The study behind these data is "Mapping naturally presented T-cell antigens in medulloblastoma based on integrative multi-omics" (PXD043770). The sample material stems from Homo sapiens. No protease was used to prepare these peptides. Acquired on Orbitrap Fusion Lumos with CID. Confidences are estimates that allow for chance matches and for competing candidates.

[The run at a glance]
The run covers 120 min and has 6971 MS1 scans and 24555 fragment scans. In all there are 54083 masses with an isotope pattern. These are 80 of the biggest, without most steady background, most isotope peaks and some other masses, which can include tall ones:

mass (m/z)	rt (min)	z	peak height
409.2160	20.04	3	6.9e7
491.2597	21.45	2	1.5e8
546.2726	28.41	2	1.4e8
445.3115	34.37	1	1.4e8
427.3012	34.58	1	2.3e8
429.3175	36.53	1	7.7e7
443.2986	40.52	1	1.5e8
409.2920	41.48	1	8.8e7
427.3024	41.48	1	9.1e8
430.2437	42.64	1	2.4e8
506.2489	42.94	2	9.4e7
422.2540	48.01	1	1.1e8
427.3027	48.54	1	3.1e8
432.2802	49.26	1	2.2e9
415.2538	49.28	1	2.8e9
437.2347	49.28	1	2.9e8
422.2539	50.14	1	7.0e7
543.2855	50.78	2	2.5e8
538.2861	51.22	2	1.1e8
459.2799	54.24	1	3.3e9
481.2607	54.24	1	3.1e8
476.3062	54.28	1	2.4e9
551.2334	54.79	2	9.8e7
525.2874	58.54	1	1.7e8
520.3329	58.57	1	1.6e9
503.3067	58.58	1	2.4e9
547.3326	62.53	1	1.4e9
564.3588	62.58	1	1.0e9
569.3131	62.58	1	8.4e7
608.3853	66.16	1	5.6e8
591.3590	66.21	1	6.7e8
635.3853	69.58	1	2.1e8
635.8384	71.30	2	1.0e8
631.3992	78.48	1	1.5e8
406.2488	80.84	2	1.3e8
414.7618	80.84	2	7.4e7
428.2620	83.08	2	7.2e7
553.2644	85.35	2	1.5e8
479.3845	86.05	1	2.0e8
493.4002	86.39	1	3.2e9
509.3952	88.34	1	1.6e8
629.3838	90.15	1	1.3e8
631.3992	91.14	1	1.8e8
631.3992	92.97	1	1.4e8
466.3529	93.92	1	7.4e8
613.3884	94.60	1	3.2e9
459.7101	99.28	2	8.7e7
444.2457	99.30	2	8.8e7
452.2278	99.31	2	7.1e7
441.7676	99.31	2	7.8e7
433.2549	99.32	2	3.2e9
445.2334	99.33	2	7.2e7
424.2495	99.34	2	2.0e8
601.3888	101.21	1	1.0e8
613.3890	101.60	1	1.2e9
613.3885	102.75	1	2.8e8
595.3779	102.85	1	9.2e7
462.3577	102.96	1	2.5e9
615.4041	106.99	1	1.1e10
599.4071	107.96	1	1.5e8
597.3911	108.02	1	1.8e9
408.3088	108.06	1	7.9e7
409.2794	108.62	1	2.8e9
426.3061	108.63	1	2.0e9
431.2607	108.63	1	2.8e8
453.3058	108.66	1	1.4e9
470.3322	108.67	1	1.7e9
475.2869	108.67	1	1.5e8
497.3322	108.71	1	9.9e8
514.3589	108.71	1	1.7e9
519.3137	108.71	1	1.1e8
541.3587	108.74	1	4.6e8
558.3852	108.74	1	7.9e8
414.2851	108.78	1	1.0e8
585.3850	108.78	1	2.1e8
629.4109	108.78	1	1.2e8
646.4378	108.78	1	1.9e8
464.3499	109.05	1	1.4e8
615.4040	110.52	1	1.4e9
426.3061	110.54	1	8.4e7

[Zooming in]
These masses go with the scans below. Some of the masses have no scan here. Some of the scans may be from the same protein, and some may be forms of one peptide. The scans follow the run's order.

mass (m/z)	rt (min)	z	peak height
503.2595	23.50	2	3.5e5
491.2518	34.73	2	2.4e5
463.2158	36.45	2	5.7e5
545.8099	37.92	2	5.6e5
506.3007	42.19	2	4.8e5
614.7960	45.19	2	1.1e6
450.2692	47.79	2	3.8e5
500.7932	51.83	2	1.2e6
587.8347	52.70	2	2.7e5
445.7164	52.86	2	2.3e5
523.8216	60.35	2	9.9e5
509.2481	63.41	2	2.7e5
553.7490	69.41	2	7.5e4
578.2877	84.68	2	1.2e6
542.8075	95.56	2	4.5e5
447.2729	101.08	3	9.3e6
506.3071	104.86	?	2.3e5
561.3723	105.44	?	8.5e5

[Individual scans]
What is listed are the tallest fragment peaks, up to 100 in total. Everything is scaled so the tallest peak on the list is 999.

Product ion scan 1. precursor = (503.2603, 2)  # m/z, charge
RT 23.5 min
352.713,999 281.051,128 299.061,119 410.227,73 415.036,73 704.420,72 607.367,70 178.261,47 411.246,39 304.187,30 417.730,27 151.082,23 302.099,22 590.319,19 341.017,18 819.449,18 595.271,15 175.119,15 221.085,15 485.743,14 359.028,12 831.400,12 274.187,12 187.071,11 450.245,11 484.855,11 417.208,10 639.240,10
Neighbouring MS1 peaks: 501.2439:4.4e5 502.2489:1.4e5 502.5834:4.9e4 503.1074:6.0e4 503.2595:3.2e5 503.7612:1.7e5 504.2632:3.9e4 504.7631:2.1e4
Hits:
#1 GEDPPVHVR - 99%
Source protein: Nephrocystin-4 (NPHP4, O75161)
Marked peaks: 175.119 (y1), 187.071 (b2), 274.187 (y2), 302.099 (b3), 304.187 (y5++), 352.713 (y6++), 410.227 (y7++), 411.246 (y3), 595.271 (b6), 607.367 (y5), 704.420 (y6), 819.449 (y7), 831.400 (b8)

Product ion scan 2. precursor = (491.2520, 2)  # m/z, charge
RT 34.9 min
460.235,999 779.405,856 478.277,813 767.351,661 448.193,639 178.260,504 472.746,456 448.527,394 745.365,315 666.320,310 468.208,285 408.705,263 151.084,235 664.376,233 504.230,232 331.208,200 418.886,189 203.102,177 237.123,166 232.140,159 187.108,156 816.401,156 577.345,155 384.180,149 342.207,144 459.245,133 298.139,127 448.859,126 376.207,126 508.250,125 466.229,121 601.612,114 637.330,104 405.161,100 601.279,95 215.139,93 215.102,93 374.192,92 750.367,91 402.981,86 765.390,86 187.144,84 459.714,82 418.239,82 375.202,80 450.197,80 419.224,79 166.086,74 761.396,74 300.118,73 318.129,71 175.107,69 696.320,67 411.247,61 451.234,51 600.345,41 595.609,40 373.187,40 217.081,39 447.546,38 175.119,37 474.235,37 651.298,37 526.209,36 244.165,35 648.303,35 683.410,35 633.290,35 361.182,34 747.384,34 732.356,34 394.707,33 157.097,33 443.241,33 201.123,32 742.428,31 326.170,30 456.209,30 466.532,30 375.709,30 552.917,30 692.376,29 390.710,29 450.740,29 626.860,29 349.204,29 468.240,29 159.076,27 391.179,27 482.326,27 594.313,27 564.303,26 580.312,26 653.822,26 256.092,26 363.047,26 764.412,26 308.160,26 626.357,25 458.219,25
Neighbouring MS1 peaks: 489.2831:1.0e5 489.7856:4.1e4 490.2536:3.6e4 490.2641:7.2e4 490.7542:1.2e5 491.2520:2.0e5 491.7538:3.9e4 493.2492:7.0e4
Hits:
#1 TTDSVFVGR - 99%
Source protein: Protein TANC1 (TANC1, Q9C0D5)
Marked peaks: 175.107 (a2), 175.119 (y1), 203.102 (b2), 232.140 (y2), 300.118 (b3-H2O), 318.129 (b3), 331.208 (y3), 405.161 (b4), 478.277 (y4), 504.230 (b5), 577.345 (y5), 633.290 (b6-H2O), 651.298 (b6), 664.376 (y6), 732.356 (b7-H2O), 750.367 (b7), 761.396 (y7-H2O), 779.405 (y7)

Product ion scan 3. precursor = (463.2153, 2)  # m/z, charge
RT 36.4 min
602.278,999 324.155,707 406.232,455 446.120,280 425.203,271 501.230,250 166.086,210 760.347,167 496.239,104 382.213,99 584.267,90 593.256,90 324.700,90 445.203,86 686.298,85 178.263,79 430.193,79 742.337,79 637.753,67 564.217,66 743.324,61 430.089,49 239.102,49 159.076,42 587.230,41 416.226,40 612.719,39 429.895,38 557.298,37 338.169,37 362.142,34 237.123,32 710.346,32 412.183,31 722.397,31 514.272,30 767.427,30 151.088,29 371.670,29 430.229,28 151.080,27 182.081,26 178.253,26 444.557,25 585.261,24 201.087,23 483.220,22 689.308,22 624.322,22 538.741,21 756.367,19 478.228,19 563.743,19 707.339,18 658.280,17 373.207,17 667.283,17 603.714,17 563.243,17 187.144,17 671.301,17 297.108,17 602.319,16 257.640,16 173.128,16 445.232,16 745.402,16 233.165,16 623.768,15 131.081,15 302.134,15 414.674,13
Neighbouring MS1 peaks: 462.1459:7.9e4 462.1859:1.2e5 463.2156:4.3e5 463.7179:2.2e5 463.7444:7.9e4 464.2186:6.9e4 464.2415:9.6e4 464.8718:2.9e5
Hits:
#1 AETQATSAF - 99%
Source protein: Retinoblastoma-associated protein (RB1, P06400)
Marked peaks: 131.081 (internal-SA-CO), 159.076 (internal-SA), 166.086 (y1), 201.087 (b2), 237.123 (y2), 302.134 (b3), 324.155 (y3), 412.183 (b4-H2O), 425.203 (y4), 430.193 (b4), 478.228 (y5-H2O), 483.220 (b5-H2O), 496.239 (y5), 501.230 (b5), 584.267 (b6-H2O), 602.278 (b6), 671.301 (b7-H2O), 689.308 (b7), 707.339 (y7-H2O), 742.337 (b8-H2O), 743.324 (b8-NH3), 760.347 (b8)

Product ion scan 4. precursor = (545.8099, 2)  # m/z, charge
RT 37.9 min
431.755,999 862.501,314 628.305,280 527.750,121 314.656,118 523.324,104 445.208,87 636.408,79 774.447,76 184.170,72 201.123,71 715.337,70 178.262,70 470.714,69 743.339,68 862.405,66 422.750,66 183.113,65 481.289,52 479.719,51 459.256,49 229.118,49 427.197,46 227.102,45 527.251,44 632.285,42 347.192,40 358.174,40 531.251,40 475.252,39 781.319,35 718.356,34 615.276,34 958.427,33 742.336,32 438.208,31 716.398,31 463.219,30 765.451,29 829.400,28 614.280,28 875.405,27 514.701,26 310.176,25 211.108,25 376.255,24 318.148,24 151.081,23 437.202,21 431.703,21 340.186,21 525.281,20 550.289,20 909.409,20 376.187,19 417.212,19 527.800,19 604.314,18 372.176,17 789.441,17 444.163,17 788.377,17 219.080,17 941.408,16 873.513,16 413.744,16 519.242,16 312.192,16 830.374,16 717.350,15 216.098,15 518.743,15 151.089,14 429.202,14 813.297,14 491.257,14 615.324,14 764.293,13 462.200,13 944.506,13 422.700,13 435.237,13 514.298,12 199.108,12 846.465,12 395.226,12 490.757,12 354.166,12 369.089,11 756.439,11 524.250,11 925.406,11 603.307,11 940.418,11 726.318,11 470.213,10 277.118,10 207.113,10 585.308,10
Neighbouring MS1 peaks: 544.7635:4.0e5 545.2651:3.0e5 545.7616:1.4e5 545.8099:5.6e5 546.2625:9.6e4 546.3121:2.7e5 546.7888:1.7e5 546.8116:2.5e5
Hits:
#1 EVPEIFTKK - 99%
Source protein: Zinc finger CCHC domain-containing protein 8 (ZCCHC8, Q6NZY4)
Marked peaks: 199.108 (internal-PE-CO), 201.123 (a2), 211.108 (b2-H2O), 227.102 (internal-PE), 229.118 (b2), 340.186 (internal-PEI), 376.255 (y3), 422.750 (y7-H2O++), 431.755 (y7++), 437.202 (b4-H2O), 481.289 (y8++), 523.324 (y4), 550.289 (b5-H2O), 636.408 (y5), 716.398 (internal-PEIFTK), 765.451 (y6), 862.501 (y7), 944.506 (b8)
Looks chimeric with: EVFSPPGSDR, 2+, precursor 545.76. Ions: 376.187 (b3), 463.219 (b4), 531.251 (y5), 628.305 (y6), 715.337 (y7), 862.405 (y8)

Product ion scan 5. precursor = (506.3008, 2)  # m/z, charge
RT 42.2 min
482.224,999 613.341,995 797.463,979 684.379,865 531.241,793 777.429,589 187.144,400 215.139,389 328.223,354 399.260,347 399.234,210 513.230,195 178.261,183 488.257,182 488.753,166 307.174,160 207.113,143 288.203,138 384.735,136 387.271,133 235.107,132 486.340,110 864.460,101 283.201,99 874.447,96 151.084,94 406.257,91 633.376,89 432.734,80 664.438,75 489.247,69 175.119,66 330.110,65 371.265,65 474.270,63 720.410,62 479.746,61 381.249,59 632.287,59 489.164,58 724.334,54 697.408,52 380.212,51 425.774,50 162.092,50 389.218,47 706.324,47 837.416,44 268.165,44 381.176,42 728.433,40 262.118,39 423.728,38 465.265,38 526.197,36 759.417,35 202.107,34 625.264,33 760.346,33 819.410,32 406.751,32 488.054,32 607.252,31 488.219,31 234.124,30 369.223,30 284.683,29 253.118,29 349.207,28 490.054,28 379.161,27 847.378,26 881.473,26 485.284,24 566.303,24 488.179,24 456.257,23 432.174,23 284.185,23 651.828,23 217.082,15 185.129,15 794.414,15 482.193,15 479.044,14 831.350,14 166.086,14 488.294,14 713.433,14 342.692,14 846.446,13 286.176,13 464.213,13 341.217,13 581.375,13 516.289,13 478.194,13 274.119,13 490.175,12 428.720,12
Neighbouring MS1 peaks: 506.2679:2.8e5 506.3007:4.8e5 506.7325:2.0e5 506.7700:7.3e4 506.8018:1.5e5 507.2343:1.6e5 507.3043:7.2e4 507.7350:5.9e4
Hits:
#1 TLIAPNINR - 90%
Source protein: Epithelial-stromal interaction protein 1 (EPSTI1, Q96J88)
Marked peaks: 175.119 (y1), 185.129 (internal-IA), 187.144 (a2), 215.139 (b2), 307.174 (y5++), 328.223 (b3), 342.692 (y6++), 371.265 (a4), 381.249 (b4-H2O), 399.234 (y7++), 399.260 (b4), 516.289 (y4), 613.341 (y5), 684.379 (y6), 797.463 (y7)
Looks chimeric with: SEQSVTQSF, 2+, precursor 506.73. Ions: 166.086 (y1), 217.082 (b2), 253.118 (y2), 381.176 (y3), 432.174 (b4), 482.224 (y4), 531.241 (b5), 632.287 (b6), 760.346 (b7), 847.378 (b8)

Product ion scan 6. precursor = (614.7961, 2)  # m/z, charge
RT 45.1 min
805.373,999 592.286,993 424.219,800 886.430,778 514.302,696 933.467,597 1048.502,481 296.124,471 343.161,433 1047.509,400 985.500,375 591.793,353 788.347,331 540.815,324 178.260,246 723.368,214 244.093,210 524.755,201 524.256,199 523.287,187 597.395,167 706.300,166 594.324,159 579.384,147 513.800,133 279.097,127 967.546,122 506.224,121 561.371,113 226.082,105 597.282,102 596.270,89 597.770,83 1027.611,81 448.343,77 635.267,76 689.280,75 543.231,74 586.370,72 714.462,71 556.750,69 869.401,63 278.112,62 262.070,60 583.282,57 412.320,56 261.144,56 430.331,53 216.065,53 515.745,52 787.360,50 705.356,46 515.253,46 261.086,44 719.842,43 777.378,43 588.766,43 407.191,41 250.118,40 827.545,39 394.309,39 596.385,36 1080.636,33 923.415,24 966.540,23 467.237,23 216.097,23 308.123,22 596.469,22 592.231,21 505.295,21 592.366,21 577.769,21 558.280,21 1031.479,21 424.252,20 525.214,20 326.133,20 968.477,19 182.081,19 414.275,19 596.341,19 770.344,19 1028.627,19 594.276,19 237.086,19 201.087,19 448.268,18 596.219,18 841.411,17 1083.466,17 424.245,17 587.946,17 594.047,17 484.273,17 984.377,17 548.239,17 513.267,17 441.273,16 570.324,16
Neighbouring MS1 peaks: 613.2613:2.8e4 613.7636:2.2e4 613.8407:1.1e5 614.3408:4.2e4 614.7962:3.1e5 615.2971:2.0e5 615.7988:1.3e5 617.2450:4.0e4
Hits:
#1 NEVYEAVKNY - 99%
Source protein: Protein polybromo-1 (PBRM1, Q86U86)
Marked peaks: 182.081 (y1), 201.087 (internal-EA), 216.097 (a2), 226.082 (b2-H2O), 244.093 (b2), 278.112 (y2-H2O), 279.097 (y2-NH3), 296.124 (y2), 326.133 (b3-NH3), 343.161 (b3), 407.191 (y3-NH3), 424.219 (y3), 467.237 (b8++), 506.224 (b4), 515.253 (b9-H2O++), 515.745 (b9-NH3++), 523.287 (y4), 524.256 (b9++), 524.755 (b9++ M+1), 594.324 (y5), 635.267 (b5), 689.280 (b6-NH3), 705.356 (y6-H2O), 706.300 (b6), 723.368 (y6), 777.378 (a7), 787.360 (b7-H2O), 788.347 (b7-NH3), 805.373 (b7), 869.401 (y7-NH3), 886.430 (y7), 933.467 (b8), 968.477 (y8-NH3), 985.500 (y8), 1047.509 (b9)

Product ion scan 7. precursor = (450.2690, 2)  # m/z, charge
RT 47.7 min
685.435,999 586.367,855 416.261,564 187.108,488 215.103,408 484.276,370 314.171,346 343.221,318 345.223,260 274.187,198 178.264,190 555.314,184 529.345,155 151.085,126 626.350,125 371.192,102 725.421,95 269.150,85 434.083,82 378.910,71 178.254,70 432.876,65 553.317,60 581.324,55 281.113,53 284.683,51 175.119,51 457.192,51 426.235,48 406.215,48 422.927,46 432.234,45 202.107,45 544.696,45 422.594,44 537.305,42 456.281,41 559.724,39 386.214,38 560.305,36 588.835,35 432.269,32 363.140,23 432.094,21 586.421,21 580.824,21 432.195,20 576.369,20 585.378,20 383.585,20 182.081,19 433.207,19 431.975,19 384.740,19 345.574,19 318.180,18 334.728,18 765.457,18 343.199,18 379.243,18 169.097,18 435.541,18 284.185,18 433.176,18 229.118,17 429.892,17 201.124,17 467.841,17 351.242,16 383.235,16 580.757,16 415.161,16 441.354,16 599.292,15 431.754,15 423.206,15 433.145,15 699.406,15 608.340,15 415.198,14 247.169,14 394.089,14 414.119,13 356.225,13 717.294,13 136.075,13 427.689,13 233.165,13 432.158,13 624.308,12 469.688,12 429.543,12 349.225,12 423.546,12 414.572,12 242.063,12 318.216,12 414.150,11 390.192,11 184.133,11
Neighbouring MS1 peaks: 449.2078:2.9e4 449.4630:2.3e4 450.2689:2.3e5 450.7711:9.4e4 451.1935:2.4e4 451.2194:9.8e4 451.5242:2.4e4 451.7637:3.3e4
Hits:
#1 DVVGLAAVR - 99%
Source protein: Transmembrane protein 104 (TMEM104, Q8NE00)
Marked peaks: 175.119 (y1), 187.108 (a2), 215.103 (b2), 274.187 (y2), 314.171 (b3), 343.199 (a4), 343.221 (y7++), 345.223 (y3), 371.192 (b4), 416.261 (y4), 456.281 (a5), 484.276 (b5), 529.345 (y5), 537.305 (b6-H2O), 555.314 (b6), 586.367 (y6), 608.340 (b7-H2O), 626.350 (b7), 685.435 (y7), 725.421 (b8)

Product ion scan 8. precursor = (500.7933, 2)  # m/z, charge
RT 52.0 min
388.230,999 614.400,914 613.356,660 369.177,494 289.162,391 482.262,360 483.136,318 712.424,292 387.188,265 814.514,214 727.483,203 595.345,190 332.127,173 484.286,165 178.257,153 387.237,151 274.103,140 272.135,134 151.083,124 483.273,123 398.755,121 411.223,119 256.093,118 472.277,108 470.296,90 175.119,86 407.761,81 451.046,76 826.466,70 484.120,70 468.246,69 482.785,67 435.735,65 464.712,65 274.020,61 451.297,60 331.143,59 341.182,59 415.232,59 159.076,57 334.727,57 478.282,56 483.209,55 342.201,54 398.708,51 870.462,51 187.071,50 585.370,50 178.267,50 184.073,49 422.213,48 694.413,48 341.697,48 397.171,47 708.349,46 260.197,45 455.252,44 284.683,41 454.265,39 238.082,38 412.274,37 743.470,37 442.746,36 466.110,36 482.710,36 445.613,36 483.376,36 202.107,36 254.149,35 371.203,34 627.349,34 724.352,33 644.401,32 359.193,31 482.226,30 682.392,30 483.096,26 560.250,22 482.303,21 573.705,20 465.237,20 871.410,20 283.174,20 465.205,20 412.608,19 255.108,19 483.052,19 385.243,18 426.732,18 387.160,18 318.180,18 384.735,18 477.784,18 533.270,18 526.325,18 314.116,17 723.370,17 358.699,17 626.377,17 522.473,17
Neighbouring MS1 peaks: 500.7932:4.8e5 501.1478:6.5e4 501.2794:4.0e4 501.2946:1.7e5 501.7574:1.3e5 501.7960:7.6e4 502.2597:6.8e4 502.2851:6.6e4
Hits:
#1 DASLLIVNR - 99%
Source protein: E3 ubiquitin-protein ligase BRE1A (RNF20, Q5VTR2)
Marked peaks: 159.076 (a2), 175.119 (y1), 187.071 (b2), 256.093 (b3-H2O), 272.135 (y2-NH3), 274.103 (b3), 289.162 (y2), 359.193 (a4), 369.177 (b4-H2O), 371.203 (y3-NH3), 385.243 (internal-ASLL), 387.188 (b4), 388.230 (y3), 398.755 (y7-H2O++), 407.761 (y7++), 482.262 (b5-H2O), 484.286 (y4-NH3), 595.345 (b6-H2O), 613.356 (b6), 614.400 (y5), 694.413 (b7-H2O), 712.424 (b7), 727.483 (y6), 814.514 (y7), 826.466 (b8)

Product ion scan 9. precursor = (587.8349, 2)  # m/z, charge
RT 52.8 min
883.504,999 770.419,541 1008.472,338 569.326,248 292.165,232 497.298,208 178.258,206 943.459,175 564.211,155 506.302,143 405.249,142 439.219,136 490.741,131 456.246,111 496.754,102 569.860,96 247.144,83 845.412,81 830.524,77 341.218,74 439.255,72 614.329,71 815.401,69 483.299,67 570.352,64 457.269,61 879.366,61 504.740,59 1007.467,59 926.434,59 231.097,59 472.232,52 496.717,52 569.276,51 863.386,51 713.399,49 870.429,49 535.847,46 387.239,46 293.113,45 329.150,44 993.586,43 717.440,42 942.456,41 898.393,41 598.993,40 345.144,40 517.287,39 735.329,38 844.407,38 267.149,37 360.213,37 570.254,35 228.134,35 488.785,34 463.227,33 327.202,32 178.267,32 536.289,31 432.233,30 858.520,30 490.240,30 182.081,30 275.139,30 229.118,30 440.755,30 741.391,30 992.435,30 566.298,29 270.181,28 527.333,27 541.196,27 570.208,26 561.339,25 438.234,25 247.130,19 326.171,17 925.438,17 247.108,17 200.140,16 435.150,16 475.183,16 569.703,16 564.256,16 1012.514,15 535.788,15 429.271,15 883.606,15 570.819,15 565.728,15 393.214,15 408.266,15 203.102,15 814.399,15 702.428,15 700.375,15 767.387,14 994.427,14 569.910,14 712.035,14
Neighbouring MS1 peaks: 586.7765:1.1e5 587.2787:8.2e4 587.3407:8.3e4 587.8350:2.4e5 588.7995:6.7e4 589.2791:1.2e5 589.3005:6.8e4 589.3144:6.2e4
Hits:
#1 YKLGVRLYY - 99%
Source protein: Retinoblastoma-associated protein (RB1, P06400)
Marked peaks: 182.081 (y1), 270.181 (internal-LGV), 275.139 (b2-NH3), 292.165 (b2), 345.144 (y2), 387.239 (b3-H2O), 405.249 (b3), 488.785 (b8-NH3++), 497.298 (b8++), 506.302 (y8++), 561.339 (b5), 614.329 (y4), 713.399 (y5), 717.440 (b6), 770.419 (y6), 830.524 (b7), 883.504 (y7), 993.586 (b8)
Looks chimeric with: TEQDLKEYF, 2+, precursor 586.78. Ions: 231.097 (b2), 329.150 (y2), 814.399 (y6), 844.407 (b7), 942.456 (y7), 1007.467 (b8)

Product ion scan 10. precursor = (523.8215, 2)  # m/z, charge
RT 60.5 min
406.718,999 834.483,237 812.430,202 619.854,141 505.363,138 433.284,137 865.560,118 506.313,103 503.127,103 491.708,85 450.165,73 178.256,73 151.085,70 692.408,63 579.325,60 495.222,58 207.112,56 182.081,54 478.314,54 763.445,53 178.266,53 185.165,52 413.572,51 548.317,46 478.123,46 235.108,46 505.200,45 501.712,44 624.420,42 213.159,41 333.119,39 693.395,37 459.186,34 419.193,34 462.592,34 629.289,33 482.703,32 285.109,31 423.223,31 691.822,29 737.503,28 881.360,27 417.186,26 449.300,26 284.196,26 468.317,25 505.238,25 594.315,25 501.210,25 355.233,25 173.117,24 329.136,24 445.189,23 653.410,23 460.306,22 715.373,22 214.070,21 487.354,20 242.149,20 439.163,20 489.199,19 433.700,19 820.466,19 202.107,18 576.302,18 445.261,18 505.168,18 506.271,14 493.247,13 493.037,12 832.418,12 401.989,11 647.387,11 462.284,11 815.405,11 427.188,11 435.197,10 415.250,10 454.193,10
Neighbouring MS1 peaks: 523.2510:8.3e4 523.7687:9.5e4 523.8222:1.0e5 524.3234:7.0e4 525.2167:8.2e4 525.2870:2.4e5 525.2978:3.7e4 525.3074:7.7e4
Hits:
#1 VLAALRLQY - 99%
Source protein: Unconventional myosin-X (MYO10, Q9HD67)
Marked peaks: 182.081 (y1), 185.165 (a2), 213.159 (b2), 284.196 (b3), 355.233 (b4), 423.223 (y3), 433.284 (b8++), 468.317 (b5), 579.325 (y4), 624.420 (b6), 692.408 (y5), 737.503 (b7), 763.445 (y6), 834.483 (y7), 865.560 (b8)

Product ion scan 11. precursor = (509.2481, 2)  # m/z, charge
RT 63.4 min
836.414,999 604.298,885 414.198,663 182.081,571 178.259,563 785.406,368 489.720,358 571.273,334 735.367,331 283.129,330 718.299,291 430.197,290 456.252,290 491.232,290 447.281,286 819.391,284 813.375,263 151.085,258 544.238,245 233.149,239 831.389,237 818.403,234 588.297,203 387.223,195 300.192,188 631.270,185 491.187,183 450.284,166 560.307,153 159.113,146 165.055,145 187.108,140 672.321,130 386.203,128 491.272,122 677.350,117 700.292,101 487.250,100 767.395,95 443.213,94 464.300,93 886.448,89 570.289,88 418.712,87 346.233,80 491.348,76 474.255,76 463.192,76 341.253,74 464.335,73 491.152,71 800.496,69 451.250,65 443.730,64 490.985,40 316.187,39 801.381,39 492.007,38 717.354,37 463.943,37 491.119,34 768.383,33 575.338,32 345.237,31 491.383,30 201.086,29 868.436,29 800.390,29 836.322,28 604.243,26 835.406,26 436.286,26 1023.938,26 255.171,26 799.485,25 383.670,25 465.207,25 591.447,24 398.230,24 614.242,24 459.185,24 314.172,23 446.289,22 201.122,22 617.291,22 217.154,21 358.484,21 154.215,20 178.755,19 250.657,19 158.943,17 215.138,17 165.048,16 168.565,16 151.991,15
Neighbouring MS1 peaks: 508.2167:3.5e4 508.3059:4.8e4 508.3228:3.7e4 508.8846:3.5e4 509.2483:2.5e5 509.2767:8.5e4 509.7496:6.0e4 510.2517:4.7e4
Hits:
#1 SVLSSNFTY - 99%
Source protein: CX3C chemokine receptor 1 (CX3CR1, P49238)
Marked peaks: 159.113 (a2), 182.081 (y1), 187.108 (b2), 201.122 (internal-LS), 283.129 (y2), 300.192 (b3), 387.223 (b4), 430.197 (y3), 474.255 (b5), 544.238 (y4), 560.307 (a6), 570.289 (b6-H2O), 571.273 (b6-NH3), 588.297 (b6), 614.242 (y5-NH3), 631.270 (y5), 700.292 (y6-H2O), 717.354 (b7-H2O), 718.299 (y6), 735.367 (b7), 813.375 (y7-H2O), 818.403 (b8-H2O), 819.391 (b8-NH3), 831.389 (y7), 836.414 (b8)
Looks chimeric with: AEIEQTITL, 2+, precursor 509.28. Ions: 201.086 (b2), 233.149 (y2), 314.172 (b3), 346.233 (y3), 443.213 (b4), 447.281 (y4), 575.338 (y5), 672.321 (b6), 785.406 (b7), 886.448 (b8)

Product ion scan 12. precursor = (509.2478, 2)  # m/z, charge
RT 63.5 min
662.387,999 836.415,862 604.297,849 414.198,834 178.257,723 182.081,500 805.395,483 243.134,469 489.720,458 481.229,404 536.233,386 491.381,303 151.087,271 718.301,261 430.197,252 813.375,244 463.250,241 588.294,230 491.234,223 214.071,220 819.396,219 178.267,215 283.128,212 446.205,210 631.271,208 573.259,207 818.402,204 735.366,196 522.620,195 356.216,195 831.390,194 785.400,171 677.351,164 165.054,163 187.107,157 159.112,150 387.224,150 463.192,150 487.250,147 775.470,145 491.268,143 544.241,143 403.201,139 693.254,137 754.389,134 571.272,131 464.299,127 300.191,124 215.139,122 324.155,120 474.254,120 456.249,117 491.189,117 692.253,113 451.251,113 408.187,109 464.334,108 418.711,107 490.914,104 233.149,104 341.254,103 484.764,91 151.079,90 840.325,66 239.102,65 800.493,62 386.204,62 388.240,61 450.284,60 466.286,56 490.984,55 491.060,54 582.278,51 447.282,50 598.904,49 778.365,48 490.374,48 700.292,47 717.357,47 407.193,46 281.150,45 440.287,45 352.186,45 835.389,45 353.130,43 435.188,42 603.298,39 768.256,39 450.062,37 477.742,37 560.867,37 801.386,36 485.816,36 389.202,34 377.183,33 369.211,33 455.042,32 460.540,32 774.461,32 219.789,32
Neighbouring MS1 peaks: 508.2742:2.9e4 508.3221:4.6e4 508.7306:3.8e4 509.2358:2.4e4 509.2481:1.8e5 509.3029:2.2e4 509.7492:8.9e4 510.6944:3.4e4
Same precursor as scan 11 and at about the same time. The peaks in common include that scan's b8, y1, y2, y3, y4, y5, y6 and y7.
Hits:
#1 SVLSSNFTY - 99%
Source protein: CX3C chemokine receptor 1 (CX3CR1, P49238)
Marked peaks: 159.112 (a2), 182.081 (y1), 187.107 (b2), 283.128 (y2), 300.191 (b3), 369.211 (b4-H2O), 387.224 (b4), 430.197 (y3), 456.249 (b5-H2O), 474.254 (b5), 544.241 (y4), 571.272 (b6-NH3), 588.294 (b6), 631.271 (y5), 700.292 (y6-H2O), 717.357 (b7-H2O), 718.301 (y6), 735.366 (b7), 813.375 (y7-H2O), 818.402 (b8-H2O), 831.390 (y7), 836.415 (b8)

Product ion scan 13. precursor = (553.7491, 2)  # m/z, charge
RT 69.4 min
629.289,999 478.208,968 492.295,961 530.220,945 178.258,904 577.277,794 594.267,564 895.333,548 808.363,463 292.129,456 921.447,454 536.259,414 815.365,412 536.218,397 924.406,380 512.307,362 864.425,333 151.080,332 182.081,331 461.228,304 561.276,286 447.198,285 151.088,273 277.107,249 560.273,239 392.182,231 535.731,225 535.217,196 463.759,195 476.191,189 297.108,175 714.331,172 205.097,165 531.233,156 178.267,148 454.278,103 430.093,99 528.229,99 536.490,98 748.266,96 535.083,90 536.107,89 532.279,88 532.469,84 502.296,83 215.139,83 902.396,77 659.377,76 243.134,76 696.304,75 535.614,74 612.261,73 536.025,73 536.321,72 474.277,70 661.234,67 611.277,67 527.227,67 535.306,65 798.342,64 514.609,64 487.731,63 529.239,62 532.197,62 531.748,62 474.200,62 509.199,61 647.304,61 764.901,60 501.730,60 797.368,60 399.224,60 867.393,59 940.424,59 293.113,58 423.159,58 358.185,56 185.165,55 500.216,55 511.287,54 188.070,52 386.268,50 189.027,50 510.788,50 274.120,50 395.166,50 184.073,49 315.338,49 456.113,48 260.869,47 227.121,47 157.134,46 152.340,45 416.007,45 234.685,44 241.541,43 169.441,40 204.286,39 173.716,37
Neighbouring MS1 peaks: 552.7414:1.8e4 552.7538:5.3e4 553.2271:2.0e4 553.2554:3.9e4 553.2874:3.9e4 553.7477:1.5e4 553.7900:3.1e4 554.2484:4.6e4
Hits:
#1 TENGQVWSW - 99%
Source protein: E3 ubiquitin-protein ligase HERC2 (HERC2, O95714)
Marked peaks: 205.097 (y1), 274.120 (y2-H2O), 292.129 (y2), 478.208 (y3), 530.220 (b5), 577.277 (y4), 611.277 (b6-H2O), 612.261 (b6-NH3), 629.289 (b6), 798.342 (b7-NH3), 815.365 (b7), 902.396 (b8)
Looks chimeric with: ALIDVFHQY, 2+, precursor 553.29. Ions: 182.081 (y1), 447.198 (y3), 512.307 (b5), 594.267 (y4), 659.377 (b6), 808.363 (y6), 921.447 (y7)

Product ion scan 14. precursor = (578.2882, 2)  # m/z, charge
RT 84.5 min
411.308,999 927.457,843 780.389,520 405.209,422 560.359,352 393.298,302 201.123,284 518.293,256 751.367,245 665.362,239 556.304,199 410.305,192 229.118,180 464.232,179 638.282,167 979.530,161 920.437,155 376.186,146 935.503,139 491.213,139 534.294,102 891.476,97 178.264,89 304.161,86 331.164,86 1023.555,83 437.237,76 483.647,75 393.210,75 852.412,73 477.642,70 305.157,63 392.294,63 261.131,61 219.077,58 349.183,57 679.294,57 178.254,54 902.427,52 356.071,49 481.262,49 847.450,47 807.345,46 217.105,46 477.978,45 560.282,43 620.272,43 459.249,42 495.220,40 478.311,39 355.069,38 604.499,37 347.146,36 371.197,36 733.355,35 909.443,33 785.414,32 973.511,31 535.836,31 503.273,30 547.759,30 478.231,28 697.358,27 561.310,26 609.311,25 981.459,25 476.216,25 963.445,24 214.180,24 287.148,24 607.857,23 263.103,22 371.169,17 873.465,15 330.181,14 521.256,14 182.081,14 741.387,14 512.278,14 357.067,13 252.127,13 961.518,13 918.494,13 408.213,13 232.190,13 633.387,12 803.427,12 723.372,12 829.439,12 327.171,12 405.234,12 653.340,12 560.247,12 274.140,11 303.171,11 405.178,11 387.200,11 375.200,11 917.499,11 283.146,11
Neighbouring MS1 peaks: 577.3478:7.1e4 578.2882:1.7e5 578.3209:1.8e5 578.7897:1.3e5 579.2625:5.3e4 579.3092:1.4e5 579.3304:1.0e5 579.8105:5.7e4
Hits:
#1 DLFDFITER - 99%
Source protein: Serine/threonine-protein kinase pim-1 (PIM1, P11309) (or a close relative)
Marked peaks: 201.123 (a2), 229.118 (b2), 263.103 (internal-FD), 304.161 (y2), 376.186 (b3), 387.200 (y3-H2O), 405.209 (y3), 464.232 (y7++), 491.213 (b4), 518.293 (y4), 620.272 (b5-H2O), 638.282 (b5), 665.362 (y5), 723.372 (a6), 733.355 (b6-H2O), 751.367 (b6), 780.389 (y6), 852.412 (b7), 909.443 (y7-H2O), 927.457 (y7), 963.445 (b8-H2O), 981.459 (b8)

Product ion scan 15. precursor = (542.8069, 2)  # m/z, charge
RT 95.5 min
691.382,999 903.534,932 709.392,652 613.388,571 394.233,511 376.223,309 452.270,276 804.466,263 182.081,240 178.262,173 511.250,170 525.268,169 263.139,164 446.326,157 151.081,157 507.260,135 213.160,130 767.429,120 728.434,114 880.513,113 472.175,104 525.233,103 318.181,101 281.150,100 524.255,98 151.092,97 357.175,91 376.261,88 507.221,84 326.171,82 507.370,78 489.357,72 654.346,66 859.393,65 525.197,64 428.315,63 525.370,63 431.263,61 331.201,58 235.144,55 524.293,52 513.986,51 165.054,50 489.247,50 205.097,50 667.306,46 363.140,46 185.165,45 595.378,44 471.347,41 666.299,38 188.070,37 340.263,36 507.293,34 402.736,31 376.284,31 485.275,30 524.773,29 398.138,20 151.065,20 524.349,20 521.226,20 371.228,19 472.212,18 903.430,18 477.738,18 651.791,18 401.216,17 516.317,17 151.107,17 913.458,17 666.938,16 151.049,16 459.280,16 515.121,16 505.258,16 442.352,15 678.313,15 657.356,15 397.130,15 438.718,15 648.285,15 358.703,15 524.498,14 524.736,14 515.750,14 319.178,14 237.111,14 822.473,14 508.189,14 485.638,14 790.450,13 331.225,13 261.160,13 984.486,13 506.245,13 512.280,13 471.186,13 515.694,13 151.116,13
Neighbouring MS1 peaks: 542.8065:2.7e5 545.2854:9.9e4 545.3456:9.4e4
Hits:
#1 YVIPAFLVY - 99%
Source protein: Transmembrane protein 104 (TMEM104, Q8NE00)
Marked peaks: 182.081 (y1), 185.165 (internal-VI-CO), 213.160 (internal-VI), 235.144 (a2), 261.160 (internal-FL), 263.139 (b2), 281.150 (y2), 376.223 (b3), 394.233 (y3), 691.382 (b6), 709.392 (y6), 804.466 (b7), 822.473 (y7), 903.534 (b8)
Looks chimeric with: NEIPSLILW, 2+, precursor 542.81. Ions: 205.097 (y1), 318.181 (y2), 357.175 (b3), 431.263 (y3), 654.346 (b6), 728.434 (y6), 767.429 (b7), 880.513 (b8)

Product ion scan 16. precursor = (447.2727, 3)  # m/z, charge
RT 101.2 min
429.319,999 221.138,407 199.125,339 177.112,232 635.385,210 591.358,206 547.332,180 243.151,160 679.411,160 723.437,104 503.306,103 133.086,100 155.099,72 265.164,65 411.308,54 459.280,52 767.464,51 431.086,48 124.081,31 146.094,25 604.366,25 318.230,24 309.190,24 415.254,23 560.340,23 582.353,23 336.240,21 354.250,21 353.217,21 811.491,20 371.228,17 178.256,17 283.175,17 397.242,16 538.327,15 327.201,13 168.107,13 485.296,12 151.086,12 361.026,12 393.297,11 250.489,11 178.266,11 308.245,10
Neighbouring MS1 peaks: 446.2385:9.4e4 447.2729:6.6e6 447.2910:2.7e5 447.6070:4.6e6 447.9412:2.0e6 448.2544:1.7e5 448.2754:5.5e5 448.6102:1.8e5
Hits: unassigned

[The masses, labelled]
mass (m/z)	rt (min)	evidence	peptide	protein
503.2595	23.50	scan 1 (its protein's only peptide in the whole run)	GEDPPVHVR	NPHP4 (rests on one peptide)
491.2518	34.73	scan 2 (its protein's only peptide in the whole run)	TTDSVFVGR	TANC1 (rests on one peptide)
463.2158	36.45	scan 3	AETQATSAF	RB1
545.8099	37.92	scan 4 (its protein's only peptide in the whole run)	EVPEIFTKK	ZCCHC8 (rests on one peptide)
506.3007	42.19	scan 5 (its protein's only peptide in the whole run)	TLIAPNINR	EPSTI1 (rests on one peptide)
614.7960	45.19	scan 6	NEVYEAVKNY	PBRM1
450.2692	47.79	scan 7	DVVGLAAVR	TMEM104
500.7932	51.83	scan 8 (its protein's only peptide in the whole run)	DASLLIVNR	RNF20 (rests on one peptide)
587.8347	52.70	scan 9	YKLGVRLYY	RB1
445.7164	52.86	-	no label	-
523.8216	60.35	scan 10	VLAALRLQY	MYO10
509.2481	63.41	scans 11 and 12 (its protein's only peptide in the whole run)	SVLSSNFTY	CX3CR1 (rests on one peptide)
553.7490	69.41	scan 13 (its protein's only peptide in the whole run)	TENGQVWSW	HERC2 (rests on one peptide)
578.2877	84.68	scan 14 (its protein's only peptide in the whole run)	DLFDFITER	PIM1 (or a close relative) (rests on one peptide)
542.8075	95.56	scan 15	YVIPAFLVY	TMEM104
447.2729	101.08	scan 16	likely a PEG-type polymer or detergent, one of a series 44.026 Da apart in neutral mass	-
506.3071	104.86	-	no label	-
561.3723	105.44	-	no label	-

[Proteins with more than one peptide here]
- Scans 3 and 9: 2 peptides of Retinoblastoma-associated protein (RB1, P06400). These scans cover residues 446-454 and 628-636 of its 928 residues.
- Scans 7 and 15: 2 peptides of Transmembrane protein 104 (TMEM104, Q8NE00). These scans cover residues 346-354 and 435-443 of its 496 residues.